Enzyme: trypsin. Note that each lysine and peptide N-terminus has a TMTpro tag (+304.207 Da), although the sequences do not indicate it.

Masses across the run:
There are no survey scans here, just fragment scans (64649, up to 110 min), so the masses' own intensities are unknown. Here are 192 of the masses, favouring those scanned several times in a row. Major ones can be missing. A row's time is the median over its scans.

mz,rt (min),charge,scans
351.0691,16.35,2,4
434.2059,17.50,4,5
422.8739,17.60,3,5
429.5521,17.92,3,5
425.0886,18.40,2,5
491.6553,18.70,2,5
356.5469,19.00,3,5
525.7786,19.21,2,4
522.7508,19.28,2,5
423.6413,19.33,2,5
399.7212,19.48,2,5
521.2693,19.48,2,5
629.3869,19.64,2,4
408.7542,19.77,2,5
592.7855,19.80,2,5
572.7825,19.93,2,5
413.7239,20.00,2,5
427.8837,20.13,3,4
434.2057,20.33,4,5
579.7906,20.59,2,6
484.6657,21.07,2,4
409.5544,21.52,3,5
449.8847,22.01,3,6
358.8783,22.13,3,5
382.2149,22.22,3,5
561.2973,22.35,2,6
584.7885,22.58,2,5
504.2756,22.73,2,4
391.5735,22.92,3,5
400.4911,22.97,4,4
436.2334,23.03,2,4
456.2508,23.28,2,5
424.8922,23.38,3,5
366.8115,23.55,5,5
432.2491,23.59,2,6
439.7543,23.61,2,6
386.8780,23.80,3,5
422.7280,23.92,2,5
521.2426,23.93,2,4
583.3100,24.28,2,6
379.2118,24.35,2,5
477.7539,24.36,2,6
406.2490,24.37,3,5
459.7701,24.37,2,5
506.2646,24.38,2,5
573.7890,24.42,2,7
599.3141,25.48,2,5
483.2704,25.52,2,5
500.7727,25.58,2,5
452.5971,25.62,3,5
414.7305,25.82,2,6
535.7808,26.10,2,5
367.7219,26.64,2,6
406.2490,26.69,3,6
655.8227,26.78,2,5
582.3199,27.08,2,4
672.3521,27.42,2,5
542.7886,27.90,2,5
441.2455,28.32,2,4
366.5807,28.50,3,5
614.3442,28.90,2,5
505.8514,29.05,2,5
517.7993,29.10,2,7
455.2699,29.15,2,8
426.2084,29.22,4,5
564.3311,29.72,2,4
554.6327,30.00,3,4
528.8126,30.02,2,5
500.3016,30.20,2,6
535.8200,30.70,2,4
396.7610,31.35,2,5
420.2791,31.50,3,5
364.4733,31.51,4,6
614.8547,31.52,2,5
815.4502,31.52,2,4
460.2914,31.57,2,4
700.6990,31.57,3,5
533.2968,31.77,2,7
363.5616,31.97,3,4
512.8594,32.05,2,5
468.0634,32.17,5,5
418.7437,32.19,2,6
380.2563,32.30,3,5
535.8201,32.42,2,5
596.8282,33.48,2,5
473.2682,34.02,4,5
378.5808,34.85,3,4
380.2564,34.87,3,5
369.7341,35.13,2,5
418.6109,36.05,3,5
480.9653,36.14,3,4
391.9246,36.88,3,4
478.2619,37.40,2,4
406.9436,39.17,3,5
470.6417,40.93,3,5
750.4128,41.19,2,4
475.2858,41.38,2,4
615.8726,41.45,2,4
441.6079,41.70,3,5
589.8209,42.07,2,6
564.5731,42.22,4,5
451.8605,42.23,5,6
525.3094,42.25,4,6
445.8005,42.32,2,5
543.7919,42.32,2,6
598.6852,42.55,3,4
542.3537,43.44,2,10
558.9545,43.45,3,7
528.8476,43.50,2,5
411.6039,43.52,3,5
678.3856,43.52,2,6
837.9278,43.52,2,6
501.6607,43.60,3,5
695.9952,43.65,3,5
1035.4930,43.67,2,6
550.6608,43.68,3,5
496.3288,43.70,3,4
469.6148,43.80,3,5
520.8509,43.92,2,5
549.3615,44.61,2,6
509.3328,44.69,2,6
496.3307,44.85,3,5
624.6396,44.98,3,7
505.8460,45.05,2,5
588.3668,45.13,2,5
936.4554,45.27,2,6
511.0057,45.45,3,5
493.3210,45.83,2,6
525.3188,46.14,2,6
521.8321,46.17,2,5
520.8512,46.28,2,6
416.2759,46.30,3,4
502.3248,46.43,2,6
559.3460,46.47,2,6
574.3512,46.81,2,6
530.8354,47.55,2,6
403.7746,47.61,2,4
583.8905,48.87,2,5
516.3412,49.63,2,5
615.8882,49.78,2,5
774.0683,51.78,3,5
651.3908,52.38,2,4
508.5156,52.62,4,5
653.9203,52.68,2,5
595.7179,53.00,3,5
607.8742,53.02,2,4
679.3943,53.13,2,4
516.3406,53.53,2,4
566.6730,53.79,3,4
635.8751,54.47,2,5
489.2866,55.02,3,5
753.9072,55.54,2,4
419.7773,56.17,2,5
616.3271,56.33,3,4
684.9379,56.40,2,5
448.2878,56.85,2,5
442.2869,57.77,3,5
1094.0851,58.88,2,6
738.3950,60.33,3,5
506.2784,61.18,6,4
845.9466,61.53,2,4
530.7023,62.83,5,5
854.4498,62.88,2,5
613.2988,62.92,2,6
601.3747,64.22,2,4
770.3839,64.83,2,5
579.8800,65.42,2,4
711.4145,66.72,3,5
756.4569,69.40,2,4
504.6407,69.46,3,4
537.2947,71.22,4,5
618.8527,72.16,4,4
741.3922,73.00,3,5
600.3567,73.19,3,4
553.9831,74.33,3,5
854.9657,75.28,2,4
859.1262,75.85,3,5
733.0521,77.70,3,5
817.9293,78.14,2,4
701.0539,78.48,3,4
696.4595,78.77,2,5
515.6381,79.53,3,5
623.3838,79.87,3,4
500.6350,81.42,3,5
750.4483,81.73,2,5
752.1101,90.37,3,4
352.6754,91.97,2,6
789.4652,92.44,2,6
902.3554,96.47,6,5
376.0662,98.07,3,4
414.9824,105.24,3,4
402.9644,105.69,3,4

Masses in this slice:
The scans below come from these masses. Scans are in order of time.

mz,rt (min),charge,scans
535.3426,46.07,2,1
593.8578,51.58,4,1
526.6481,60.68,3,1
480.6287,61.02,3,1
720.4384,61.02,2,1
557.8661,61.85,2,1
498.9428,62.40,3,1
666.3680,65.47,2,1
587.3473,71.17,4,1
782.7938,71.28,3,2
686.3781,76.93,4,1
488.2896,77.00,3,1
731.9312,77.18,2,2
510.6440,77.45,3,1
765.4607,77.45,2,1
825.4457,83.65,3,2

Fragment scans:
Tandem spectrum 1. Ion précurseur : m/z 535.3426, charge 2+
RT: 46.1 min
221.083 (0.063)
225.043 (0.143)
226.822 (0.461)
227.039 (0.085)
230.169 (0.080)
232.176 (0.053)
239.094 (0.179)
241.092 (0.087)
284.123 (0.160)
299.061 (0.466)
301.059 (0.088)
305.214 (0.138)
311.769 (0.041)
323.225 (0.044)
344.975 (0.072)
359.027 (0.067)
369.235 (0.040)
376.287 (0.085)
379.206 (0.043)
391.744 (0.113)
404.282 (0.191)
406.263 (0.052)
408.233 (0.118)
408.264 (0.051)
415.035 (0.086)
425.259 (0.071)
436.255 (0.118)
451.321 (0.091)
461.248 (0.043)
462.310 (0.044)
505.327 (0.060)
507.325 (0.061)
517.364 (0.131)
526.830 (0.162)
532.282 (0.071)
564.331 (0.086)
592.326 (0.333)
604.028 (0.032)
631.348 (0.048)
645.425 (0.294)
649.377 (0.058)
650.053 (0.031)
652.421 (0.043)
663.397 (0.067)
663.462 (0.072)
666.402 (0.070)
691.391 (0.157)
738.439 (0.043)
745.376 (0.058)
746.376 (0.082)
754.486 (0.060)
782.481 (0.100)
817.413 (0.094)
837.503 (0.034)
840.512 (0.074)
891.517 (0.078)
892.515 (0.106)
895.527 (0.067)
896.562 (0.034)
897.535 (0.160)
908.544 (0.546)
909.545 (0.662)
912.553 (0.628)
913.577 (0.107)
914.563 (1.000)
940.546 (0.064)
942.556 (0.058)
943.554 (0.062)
Interpretation: no peptide assigned

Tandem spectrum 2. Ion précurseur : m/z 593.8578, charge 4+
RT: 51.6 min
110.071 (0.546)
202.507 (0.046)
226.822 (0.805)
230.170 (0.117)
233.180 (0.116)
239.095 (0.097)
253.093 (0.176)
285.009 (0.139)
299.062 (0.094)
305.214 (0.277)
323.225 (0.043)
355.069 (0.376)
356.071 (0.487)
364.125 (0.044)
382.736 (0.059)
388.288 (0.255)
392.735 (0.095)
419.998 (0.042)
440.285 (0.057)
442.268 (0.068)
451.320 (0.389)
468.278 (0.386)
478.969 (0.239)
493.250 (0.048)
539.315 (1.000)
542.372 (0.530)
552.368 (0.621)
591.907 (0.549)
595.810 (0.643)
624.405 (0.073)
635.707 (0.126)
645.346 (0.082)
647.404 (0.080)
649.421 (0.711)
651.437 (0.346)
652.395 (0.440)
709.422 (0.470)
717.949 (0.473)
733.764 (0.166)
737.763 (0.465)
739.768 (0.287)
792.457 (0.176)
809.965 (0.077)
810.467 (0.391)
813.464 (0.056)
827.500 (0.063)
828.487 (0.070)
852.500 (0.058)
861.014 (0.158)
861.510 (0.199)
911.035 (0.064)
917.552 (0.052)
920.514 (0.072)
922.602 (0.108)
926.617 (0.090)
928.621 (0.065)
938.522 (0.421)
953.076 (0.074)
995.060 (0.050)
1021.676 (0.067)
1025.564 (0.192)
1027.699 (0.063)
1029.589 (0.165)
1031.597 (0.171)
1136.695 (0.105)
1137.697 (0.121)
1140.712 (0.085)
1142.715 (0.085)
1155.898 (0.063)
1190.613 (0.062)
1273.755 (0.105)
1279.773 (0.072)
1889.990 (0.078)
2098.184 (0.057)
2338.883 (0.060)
Interpretation: YAIGTQHDVKVTK - confident, 99%
Peaks accounted for: 110.071 Imm-H | 253.093 internal HD | 305.214 intact tag | 440.285 a1+ | 451.320 y1+ | 468.278 b1+ | 478.969 y7+++ | 539.315 b2+ | 542.372 y4++ | 552.368 y2+ | 591.907 y5++ | 595.810 b8++ | 624.405 a3+ | 645.346 b9++ | 647.404 internal DVK | 649.421 y6++ | 651.437 y3+ | 652.395 b3+ | 709.422 b4+ | 717.949 y7++ | 792.457 b5-H2O+ | 810.467 b5+ | 861.014 y10++ | 861.510 y10++ M+1 | 911.035 b11++ | 917.552 y11++ | 920.514 b6-H2O+ | 938.522 b6+ | 953.076 y12++ | 1190.613 b8+

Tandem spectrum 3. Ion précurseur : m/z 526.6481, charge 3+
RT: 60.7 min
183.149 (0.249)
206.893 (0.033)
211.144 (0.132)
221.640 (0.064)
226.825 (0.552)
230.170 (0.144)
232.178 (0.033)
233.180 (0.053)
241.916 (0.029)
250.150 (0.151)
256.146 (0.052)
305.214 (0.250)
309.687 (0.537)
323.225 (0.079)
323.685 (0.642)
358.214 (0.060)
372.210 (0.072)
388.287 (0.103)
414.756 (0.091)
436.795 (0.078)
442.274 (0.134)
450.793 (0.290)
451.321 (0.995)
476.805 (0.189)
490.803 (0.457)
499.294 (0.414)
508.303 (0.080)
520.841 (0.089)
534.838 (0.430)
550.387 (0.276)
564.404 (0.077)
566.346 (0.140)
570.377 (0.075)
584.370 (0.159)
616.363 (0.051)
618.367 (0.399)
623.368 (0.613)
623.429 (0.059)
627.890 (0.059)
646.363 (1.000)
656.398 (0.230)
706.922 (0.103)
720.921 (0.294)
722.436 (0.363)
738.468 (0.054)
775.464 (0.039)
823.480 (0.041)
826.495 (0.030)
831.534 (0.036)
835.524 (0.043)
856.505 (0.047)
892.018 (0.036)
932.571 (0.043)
Interpretation: HGFPIVGDK - confident, 99%
Peaks accounted for: 183.149 internal PI-CO | 211.144 internal PI | 221.640 b1++ | 250.150 b2++ | 305.214 intact tag | 323.685 b3++ | 358.214 internal FPI | 372.210 b4++ | 442.274 b1+ | 451.321 y1+ | 499.294 b2+ | 566.346 y2+ | 618.367 a3+ | 623.368 y3+ | 646.363 b3+ | 722.436 y4+ | 835.524 y5+ | 856.505 b5+ | 932.571 y6+

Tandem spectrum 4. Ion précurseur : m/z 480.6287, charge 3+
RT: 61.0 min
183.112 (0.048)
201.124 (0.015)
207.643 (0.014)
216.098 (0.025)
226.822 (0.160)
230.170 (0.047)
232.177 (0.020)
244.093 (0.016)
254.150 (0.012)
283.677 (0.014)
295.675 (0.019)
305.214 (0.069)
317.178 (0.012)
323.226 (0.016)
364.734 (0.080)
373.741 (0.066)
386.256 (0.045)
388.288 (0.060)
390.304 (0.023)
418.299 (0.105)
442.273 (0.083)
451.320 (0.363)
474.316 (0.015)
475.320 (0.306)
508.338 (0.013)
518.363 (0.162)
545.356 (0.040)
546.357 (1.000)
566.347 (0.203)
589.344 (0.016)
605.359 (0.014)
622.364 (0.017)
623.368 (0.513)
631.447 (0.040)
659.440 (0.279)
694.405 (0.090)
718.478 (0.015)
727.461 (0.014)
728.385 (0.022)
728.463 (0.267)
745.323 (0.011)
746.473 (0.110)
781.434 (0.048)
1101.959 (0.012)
Interpretation: LGALSAGDK - confident, 99%
Peaks accounted for: 183.112 internal LS-H2O | 201.124 internal LS | 216.098 internal SAG | 244.093 internal AGD | 283.677 y2++ | 305.214 intact tag | 390.304 a1+ | 418.299 b1+ | 451.320 y1+ | 475.320 b2+ | 518.363 a3+ | 546.357 b3+ | 566.347 y2+ | 605.359 y3-H2O+ | 623.368 y3+ | 631.447 a4+ | 659.440 b4+ | 694.405 y4+ | 718.478 a5+ | 728.463 b5-H2O+ | 746.473 b5+ | 781.434 y5+

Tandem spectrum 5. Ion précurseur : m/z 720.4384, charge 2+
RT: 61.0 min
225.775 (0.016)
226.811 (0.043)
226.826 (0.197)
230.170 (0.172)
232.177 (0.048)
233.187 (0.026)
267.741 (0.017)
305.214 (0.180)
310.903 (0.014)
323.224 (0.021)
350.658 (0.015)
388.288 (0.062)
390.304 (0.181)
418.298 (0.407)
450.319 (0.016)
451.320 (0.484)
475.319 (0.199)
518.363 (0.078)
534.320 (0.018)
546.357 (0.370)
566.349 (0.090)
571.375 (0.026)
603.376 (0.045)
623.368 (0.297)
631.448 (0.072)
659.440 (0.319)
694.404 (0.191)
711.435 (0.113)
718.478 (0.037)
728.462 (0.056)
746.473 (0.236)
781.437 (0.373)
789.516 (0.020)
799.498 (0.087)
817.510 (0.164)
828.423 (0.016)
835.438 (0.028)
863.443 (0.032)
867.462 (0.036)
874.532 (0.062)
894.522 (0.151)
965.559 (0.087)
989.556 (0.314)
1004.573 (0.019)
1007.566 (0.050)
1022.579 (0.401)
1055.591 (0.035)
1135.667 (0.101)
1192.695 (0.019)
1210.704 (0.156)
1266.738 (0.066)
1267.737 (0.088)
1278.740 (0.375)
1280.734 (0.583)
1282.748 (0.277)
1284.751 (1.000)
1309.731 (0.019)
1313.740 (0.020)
Same neutral mass as scan 4, in a different charge state and at about the same time. Shared peaks include that scan's b3+, b4+, b5+, y1+, y2+, y3+, y4+ and y5+.
Interpretation: LGALSAGDK - confident, 99%
Peaks accounted for: 305.214 intact tag | 390.304 a1+ | 418.298 b1+ | 451.320 y1+ | 475.319 b2+ | 518.363 a3+ | 546.357 b3+ | 566.349 y2+ | 623.368 y3+ | 631.448 a4+ | 659.440 b4+ | 694.404 y4+ | 711.435 parent-H2O++ | 718.478 a5+ | 728.462 b5-H2O+ | 746.473 b5+ | 781.437 y5+ | 789.516 a6+ | 799.498 b6-H2O+ | 817.510 b6+ | 874.532 b7+ | 894.522 y6+ | 965.559 y7+ | 989.556 b8+ | 1004.573 y8-H2O+ | 1022.579 y8+

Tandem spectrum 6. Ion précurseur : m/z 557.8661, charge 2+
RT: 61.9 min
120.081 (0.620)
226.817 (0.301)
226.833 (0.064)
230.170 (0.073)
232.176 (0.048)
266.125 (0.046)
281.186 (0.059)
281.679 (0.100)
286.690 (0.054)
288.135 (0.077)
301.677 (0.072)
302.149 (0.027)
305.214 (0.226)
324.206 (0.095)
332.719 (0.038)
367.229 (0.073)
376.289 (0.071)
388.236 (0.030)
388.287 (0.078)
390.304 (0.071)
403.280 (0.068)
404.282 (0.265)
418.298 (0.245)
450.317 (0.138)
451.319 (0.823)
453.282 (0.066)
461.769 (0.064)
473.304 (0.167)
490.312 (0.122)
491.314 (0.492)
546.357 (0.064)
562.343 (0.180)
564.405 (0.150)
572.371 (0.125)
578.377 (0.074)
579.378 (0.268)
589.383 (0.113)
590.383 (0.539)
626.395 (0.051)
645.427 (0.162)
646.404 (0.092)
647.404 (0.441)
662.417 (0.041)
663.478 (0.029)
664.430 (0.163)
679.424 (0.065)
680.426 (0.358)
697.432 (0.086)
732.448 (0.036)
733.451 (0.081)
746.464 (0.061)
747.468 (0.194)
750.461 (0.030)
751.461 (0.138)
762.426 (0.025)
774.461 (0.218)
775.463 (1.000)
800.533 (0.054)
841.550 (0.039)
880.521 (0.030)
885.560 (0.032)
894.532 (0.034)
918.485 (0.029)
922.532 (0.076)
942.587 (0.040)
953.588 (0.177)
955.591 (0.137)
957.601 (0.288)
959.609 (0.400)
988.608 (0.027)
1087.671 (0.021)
Interpretation: LAGVPVVR - probable, 90%
Peaks accounted for: 305.214 intact tag | 390.304 a1+ | 418.298 b1+ | 453.282 y4-NH3+ | 546.357 b3+ | 626.395 y6+ | 645.427 b4+ | 697.432 y7+ | 841.550 b6+

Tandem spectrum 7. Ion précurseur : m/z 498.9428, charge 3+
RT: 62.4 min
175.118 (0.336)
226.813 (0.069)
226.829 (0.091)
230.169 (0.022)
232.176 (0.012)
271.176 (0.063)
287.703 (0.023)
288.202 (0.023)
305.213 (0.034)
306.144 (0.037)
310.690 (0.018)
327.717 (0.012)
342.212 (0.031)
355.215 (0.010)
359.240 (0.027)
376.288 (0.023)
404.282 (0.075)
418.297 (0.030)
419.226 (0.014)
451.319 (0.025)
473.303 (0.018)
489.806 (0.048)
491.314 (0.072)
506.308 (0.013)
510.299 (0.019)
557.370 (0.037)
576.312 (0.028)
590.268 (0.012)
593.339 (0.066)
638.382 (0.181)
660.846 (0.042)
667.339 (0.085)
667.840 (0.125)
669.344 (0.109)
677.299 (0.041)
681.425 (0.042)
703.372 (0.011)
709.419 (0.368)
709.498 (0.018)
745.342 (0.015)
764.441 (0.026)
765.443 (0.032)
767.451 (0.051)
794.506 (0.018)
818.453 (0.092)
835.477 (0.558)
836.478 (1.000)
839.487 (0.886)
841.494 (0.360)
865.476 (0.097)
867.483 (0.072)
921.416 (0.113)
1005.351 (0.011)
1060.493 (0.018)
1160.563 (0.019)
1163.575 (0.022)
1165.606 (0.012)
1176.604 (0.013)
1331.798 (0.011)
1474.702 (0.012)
Interpretation: LRPFSNWDR - probable, 85%
Peaks accounted for: 175.118 y1+ | 287.703 b2++ | 305.213 intact tag | 327.717 b3-NH3++ | 418.297 b1+ | 510.299 b6++ | 557.370 b2-NH3+ | 590.268 y4+ | 660.846 b8++ | 677.299 y5+ | 921.416 y7+ | 1060.493 y8-NH3+

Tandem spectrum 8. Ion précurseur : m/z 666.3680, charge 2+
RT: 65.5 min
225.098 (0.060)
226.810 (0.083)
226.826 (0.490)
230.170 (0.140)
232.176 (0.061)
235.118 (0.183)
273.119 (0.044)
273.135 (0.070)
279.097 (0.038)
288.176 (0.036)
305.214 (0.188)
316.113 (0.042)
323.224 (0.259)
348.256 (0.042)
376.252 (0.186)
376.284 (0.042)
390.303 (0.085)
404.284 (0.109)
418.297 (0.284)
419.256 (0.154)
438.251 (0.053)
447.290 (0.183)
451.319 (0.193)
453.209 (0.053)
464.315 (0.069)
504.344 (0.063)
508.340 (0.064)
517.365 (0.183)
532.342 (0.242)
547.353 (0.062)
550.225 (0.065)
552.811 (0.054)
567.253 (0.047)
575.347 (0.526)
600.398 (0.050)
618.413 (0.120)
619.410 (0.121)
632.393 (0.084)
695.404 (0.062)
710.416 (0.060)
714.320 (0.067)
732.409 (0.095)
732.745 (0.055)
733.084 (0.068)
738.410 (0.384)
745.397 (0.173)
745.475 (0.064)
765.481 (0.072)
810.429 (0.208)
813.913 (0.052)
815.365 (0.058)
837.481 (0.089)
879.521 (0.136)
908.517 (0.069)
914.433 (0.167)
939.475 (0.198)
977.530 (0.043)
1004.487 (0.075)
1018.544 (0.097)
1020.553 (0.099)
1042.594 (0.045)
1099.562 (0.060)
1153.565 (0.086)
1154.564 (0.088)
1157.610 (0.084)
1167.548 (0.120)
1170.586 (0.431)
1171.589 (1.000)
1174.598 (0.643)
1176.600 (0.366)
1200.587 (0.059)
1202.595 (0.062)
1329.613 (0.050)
Interpretation: IVTFNYDR - confident, 99%
Peaks accounted for: 273.119 y2-NH3+ | 305.214 intact tag | 390.303 a1+ | 418.297 b1+ | 453.209 y3+ | 517.365 b2+ | 550.225 y4-NH3+ | 567.253 y4+ | 600.398 b3-H2O+ | 618.413 b3+ | 714.320 y5+ | 765.481 b4+ | 815.365 y6+ | 879.521 b5+ | 914.433 y7+ | 1042.594 b6+ | 1157.610 b7+

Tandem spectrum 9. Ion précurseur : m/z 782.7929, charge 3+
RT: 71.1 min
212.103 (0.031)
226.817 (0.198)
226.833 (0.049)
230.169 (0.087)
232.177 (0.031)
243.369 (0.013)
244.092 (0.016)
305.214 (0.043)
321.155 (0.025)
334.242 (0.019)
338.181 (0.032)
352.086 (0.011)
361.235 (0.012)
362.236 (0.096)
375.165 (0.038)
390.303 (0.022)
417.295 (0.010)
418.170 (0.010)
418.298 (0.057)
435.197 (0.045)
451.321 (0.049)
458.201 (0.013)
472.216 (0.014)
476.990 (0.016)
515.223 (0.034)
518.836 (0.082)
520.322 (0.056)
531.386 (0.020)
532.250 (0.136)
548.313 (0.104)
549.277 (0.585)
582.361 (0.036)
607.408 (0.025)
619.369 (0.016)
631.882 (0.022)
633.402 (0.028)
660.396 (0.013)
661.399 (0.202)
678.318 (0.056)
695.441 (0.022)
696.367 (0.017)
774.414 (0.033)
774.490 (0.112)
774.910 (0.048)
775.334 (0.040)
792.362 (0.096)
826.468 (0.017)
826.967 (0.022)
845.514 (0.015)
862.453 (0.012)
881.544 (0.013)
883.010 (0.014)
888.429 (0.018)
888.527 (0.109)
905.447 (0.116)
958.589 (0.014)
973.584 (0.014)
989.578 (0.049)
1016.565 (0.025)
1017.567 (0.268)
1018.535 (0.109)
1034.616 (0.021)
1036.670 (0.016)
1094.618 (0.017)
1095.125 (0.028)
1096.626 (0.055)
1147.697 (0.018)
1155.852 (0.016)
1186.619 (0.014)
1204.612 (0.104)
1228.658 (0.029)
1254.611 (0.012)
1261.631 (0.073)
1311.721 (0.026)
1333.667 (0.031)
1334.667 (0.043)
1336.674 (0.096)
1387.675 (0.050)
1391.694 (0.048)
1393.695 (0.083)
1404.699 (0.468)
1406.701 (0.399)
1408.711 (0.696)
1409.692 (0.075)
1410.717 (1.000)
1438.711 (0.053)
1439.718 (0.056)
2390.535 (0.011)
Interpretation: IAKDPEFQNIMK - probable, 90%
Peaks accounted for: 305.214 intact tag | 390.303 a1+ | 418.298 b1+ | 451.321 y1+ | 518.836 b4++ | 582.361 y2+ | 631.882 b6++ | 695.441 y3+ | 826.468 b9++ | 826.967 b9++ M+1 | 883.010 b10++ | 1036.670 b4+ | 1408.711 y9-NH3+
Likely co-fragmented peptide: GWLLNEPNYR, charge 2, m/z 783.42; its peaks: 338.181 y2+ | 548.313 b2+ | 549.277 y4+ | 661.399 b3+ | 678.318 y5+ | 792.362 y6+ | 888.527 b5+ | 905.447 y7+ | 1017.567 b6+ | 1018.535 y8+ | 1204.612 y9+ | 1228.658 b8+

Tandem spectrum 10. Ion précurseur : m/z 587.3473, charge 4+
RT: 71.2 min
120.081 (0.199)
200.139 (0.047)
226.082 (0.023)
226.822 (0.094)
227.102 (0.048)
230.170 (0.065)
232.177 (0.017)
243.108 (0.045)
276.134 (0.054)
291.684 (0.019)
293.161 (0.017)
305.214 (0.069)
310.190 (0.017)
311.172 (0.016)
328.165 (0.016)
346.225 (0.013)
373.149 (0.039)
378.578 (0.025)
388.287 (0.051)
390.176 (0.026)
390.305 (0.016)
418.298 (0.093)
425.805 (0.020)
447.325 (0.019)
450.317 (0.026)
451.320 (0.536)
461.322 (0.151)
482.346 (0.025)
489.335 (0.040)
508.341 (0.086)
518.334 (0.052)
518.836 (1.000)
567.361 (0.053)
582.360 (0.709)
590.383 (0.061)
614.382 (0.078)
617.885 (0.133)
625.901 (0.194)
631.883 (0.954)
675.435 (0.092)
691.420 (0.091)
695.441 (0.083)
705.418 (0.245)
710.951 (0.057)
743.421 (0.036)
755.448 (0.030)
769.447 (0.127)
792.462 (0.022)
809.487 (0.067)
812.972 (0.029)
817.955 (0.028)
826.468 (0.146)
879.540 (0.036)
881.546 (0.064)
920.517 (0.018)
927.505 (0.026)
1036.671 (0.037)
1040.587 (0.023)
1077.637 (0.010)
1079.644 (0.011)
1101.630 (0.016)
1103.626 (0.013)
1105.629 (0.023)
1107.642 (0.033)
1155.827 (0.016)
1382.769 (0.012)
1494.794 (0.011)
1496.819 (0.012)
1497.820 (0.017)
The same neutral mass as scan 9, in a different charge state and at about the same time. Shared peaks include that scan's b1+, b4+, b4++, b6++, b9++, y1+, y2+ and y3+.
Interpretation: IAKDPEFQNIMK - confident, 99%
Peaks accounted for: 120.081 Imm-F | 227.102 internal PE | 243.108 internal QN | 276.134 internal FQ | 291.684 y2++ | 305.214 intact tag | 390.176 internal FQN | 390.305 a1+ | 418.298 b1+ | 451.320 y1+ | 461.322 b3++ | 489.335 b2+ | 518.836 b4++ | 567.361 b5++ | 582.360 y2+ | 631.883 b6++ | 695.441 y3+ | 705.418 b7++ | 769.447 b8++ | 792.462 y4-NH3+ | 809.487 y4+ | 817.955 b9-NH3++ | 826.468 b9++ | 920.517 y5-NH3+ | 1036.671 b4+

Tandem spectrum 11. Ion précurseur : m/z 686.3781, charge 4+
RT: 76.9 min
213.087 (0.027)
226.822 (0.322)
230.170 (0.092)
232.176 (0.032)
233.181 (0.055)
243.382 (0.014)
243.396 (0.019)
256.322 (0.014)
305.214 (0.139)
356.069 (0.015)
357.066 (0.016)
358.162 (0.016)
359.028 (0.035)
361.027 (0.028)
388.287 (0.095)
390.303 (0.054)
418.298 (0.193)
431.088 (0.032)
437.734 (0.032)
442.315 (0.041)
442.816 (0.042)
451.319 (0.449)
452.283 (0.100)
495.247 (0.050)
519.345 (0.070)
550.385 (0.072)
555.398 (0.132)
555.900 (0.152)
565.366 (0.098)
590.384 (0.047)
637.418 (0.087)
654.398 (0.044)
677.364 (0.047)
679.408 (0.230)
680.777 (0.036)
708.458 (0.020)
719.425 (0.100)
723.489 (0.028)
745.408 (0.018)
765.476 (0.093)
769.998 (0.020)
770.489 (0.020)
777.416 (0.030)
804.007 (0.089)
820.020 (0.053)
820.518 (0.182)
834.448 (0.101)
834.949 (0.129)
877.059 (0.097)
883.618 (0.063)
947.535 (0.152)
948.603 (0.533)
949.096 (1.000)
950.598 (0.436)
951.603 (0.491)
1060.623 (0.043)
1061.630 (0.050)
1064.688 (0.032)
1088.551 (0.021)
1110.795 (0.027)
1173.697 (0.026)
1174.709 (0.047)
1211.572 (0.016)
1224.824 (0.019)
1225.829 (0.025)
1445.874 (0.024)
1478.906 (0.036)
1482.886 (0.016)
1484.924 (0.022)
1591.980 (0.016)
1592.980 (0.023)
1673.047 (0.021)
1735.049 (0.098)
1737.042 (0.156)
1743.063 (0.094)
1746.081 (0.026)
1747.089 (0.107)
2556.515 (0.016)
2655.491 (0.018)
Interpretation: FLNPDNDKDYFGASVK - confident, 99%
Peaks accounted for: 305.214 intact tag | 451.319 y1+ | 452.283 b1+ | 550.385 y2+ | 565.366 b2+ | 637.418 y3+ | 679.408 b3+ | 708.458 y4+ | 765.476 y5+ | 834.448 b9++ | 834.949 b9++ M+1 | 1088.551 b14-NH3++
Likely co-fragmented peptide: ITAEIDIIKK, charge 3, m/z 686.11; its peaks: 519.345 b2+ | 590.384 b3+ | 719.425 b4+ | 883.618 y2+ | 947.535 b6+ | 1060.623 b7+ | 1173.697 b8+

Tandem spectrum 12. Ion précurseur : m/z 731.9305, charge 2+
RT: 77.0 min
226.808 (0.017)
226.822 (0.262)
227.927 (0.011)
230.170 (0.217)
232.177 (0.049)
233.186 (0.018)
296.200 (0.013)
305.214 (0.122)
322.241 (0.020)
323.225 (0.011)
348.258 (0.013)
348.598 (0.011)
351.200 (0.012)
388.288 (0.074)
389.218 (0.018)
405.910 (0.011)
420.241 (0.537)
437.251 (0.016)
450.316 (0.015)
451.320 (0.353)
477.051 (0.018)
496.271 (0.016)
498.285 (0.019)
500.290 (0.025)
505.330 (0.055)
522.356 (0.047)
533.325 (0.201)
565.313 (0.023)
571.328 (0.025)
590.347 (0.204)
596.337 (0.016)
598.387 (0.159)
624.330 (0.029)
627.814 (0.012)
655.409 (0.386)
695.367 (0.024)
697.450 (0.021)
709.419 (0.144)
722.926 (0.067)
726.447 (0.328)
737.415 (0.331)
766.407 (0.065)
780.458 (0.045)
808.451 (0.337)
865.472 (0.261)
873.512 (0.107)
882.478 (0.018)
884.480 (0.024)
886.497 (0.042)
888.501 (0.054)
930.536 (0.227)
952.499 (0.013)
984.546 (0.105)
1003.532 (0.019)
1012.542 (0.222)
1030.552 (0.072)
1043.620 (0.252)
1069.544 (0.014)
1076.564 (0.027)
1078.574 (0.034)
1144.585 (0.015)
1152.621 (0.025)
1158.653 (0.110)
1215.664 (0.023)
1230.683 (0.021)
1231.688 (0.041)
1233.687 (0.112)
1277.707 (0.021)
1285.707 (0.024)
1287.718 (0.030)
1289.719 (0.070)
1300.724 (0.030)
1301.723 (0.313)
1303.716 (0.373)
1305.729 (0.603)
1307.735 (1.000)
Interpretation: DLGFAGFK - confident, 99%
Peaks accounted for: 305.214 intact tag | 389.218 internal LGFA | 420.241 b1+ | 451.320 y1+ | 505.330 a2+ | 533.325 b2+ | 590.347 b3+ | 598.387 y2+ | 655.409 y3+ | 709.419 y4-NH3+ | 722.926 parent-H2O++ | 726.447 y4+ | 737.415 b4+ | 780.458 a5+ | 808.451 b5+ | 865.472 b6+ | 873.512 y5+ | 930.536 y6+ | 984.546 a7+ | 1012.542 b7+ | 1043.620 y7+

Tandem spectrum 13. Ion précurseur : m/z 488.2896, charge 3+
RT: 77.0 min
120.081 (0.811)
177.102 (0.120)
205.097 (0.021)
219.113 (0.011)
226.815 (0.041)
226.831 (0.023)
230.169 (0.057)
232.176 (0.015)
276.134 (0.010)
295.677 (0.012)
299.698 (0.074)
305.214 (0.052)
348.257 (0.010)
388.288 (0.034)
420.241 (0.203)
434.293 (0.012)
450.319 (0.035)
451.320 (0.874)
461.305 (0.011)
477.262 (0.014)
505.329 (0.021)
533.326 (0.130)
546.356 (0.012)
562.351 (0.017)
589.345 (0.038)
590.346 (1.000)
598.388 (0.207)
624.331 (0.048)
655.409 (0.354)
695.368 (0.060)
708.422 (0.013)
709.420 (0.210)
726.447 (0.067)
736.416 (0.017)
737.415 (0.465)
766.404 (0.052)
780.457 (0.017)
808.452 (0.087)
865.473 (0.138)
The same neutral mass as scan 12, in a different charge state and at about the same time. Shared peaks include that scan's b3+, b4+, b5+, b6+, y1+, y2+, y3+ and y4+.
Interpretation: DLGFAGFK - confident, 99%
Peaks accounted for: 120.081 Imm-F | 177.102 internal GF-CO | 205.097 internal GF | 219.113 internal FA | 276.134 internal GFA | 299.698 y2++ | 305.214 intact tag | 420.241 b1+ | 434.293 y1-NH3+ | 451.320 y1+ | 505.329 a2+ | 533.326 b2+ | 562.351 a3+ | 590.346 b3+ | 598.388 y2+ | 655.409 y3+ | 709.420 y4-NH3+ | 726.447 y4+ | 737.415 b4+ | 780.457 a5+ | 808.452 b5+ | 865.473 b6+

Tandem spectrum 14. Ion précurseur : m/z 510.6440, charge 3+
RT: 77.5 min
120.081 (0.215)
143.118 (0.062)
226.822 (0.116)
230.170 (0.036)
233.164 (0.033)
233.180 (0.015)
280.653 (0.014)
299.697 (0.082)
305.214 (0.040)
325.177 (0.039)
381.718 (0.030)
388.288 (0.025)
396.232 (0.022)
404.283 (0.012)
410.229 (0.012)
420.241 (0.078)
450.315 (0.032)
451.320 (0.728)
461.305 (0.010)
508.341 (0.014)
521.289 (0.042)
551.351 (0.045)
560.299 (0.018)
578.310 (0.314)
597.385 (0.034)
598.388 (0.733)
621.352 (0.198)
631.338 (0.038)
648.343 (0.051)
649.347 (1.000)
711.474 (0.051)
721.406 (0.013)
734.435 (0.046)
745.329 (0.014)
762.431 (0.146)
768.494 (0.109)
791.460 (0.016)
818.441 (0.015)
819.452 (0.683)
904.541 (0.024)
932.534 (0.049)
Interpretation: DTGALGLFK - confident, 99%
Peaks accounted for: 120.081 Imm-F | 299.697 y2++ | 305.214 intact tag | 420.241 b1+ | 451.320 y1+ | 521.289 b2+ | 560.299 b3-H2O+ | 578.310 b3+ | 598.388 y2+ | 621.352 a4+ | 631.338 b4-H2O+ | 649.347 b4+ | 711.474 y3+ | 734.435 a5+ | 762.431 b5+ | 768.494 y4+ | 791.460 a6+ | 819.452 b6+ | 904.541 a7+ | 932.534 b7+

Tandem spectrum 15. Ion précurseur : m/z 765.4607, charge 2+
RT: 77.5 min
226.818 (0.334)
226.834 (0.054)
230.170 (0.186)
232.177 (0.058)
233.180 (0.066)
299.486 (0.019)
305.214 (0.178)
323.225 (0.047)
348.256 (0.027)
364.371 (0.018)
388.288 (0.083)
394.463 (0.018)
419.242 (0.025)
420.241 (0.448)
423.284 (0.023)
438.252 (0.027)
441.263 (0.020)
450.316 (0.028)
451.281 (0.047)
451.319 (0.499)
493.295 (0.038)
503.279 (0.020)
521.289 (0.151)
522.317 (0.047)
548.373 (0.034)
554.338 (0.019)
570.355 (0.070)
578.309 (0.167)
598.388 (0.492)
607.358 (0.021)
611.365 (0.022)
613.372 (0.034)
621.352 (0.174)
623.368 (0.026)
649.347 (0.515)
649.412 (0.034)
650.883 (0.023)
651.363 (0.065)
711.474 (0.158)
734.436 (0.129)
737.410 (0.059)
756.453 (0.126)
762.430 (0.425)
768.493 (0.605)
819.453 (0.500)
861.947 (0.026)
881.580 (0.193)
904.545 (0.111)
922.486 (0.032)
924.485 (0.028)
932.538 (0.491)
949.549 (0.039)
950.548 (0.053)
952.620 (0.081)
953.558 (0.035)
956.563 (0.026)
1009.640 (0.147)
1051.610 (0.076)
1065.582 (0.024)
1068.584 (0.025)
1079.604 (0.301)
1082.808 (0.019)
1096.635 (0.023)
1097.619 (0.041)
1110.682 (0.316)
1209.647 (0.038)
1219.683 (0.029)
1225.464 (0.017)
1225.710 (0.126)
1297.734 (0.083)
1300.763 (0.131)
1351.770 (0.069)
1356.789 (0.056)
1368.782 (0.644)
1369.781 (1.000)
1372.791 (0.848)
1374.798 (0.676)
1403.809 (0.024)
Same neutral mass as scan 14, at another charge and at about the same time. The peaks in common include scan 14's b4+, b5+, b6+, b7+, y1+, y2+, y3+ and y4+.
Interpretation: DTGALGLFK - confident, 99%
Peaks accounted for: 305.214 intact tag | 420.241 b1+ | 451.319 y1+ | 493.295 a2+ | 503.279 b2-H2O+ | 521.289 b2+ | 578.309 b3+ | 598.388 y2+ | 621.352 a4+ | 649.347 b4+ | 711.474 y3+ | 734.436 a5+ | 756.453 parent-H2O++ | 762.430 b5+ | 768.493 y4+ | 819.453 b6+ | 881.580 y5+ | 904.545 a7+ | 932.538 b7+ | 952.620 y6+ | 1009.640 y7+ | 1051.610 a8+ | 1079.604 b8+ | 1110.682 y8+

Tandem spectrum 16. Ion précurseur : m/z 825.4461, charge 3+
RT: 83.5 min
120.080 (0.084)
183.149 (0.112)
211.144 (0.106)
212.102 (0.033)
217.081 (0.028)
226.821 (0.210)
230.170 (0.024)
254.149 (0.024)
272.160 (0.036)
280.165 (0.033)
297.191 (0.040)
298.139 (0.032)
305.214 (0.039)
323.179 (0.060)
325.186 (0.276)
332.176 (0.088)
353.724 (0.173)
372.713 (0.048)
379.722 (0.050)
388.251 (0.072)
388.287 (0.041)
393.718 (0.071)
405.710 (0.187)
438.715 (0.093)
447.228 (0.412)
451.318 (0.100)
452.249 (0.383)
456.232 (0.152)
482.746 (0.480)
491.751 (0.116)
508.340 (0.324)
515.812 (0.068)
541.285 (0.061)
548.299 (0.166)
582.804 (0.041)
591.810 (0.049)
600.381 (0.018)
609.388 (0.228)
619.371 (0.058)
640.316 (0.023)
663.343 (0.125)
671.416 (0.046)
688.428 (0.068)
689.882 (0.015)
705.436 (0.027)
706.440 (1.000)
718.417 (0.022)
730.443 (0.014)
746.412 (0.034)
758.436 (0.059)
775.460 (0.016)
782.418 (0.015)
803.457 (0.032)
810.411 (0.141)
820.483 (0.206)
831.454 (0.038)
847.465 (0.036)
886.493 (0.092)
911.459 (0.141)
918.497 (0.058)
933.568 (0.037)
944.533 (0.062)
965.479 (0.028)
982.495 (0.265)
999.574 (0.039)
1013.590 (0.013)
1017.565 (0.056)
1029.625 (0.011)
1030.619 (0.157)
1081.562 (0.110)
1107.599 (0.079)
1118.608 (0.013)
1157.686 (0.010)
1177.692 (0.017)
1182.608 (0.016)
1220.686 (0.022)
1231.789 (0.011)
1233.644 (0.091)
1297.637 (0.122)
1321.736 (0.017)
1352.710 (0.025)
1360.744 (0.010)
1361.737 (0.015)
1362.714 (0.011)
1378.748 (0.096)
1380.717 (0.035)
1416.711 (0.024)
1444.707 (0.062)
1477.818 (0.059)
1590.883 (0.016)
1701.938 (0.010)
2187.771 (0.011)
Interpretation: M(ox)PNFTAVTDFPLNPTGK - confident, 99%
Peaks accounted for: 120.080 Imm-F | 183.149 internal PL-CO | 211.144 internal PL | 212.102 internal PN | 217.081 internal TD | 254.149 internal TAV-H2O | 272.160 internal TAV | 305.214 intact tag | 325.186 internal PLN | 353.724 y4++ | 451.318 y1+ | 452.249 b1+ | 508.340 y2+ | 515.812 y7++ | 609.388 y3+ | 663.343 b3+ | 688.428 y4-H2O+ | 706.440 y4+ | 746.412 b4-CH4SO+ | 782.418 a4+ | 803.457 y5-NH3+ | 810.411 b4+ | 820.483 y5+ | 847.465 b5-CH4SO+ | 911.459 b5+ | 918.497 b6-CH4SO+ | 933.568 y6+ | 982.495 b6+ | 1013.590 y7-NH3+ | 1017.565 b7-CH4SO+ | 1030.619 y7+ | 1081.562 b7+ | 1118.608 b8-CH4SO+ | 1177.692 y8+ | 1182.608 b8+ | 1233.644 b9-CH4SO+ | 1297.637 b9+ | 1380.717 b10-CH4SO+ | 1416.711 a10+ | 1444.707 b10+
Likely co-fragmented peptide: ENPLQIVGTINANHALLAQR, charge 3, m/z 826.14; its peaks: 548.299 b2+ | 600.381 y5+ | 671.416 y6+ | 758.436 b4+ | 886.493 b5+ | 999.574 b6+ | 1107.599 y10+ | 1220.686 y11+ | 1321.736 y12+ | 1378.748 y13+ | 1477.818 y14+

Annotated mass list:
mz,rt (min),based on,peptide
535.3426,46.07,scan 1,no label
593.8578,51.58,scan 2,YAIGTQHDVKVTK
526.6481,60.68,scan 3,HGFPIVGDK
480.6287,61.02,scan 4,LGALSAGDK
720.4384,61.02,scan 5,LGALSAGDK
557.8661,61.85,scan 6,LAGVPVVR
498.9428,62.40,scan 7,LRPFSNWDR
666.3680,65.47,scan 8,IVTFNYDR
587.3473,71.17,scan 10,IAKDPEFQNIMK
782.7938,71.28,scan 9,IAKDPEFQNIMK
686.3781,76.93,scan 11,FLNPDNDKDYFGASVK
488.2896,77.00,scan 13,DLGFAGFK
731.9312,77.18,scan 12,DLGFAGFK
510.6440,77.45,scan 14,DTGALGLFK
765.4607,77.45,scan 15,DTGALGLFK
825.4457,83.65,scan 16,M(ox)PNFTAVTDFPLNPTGK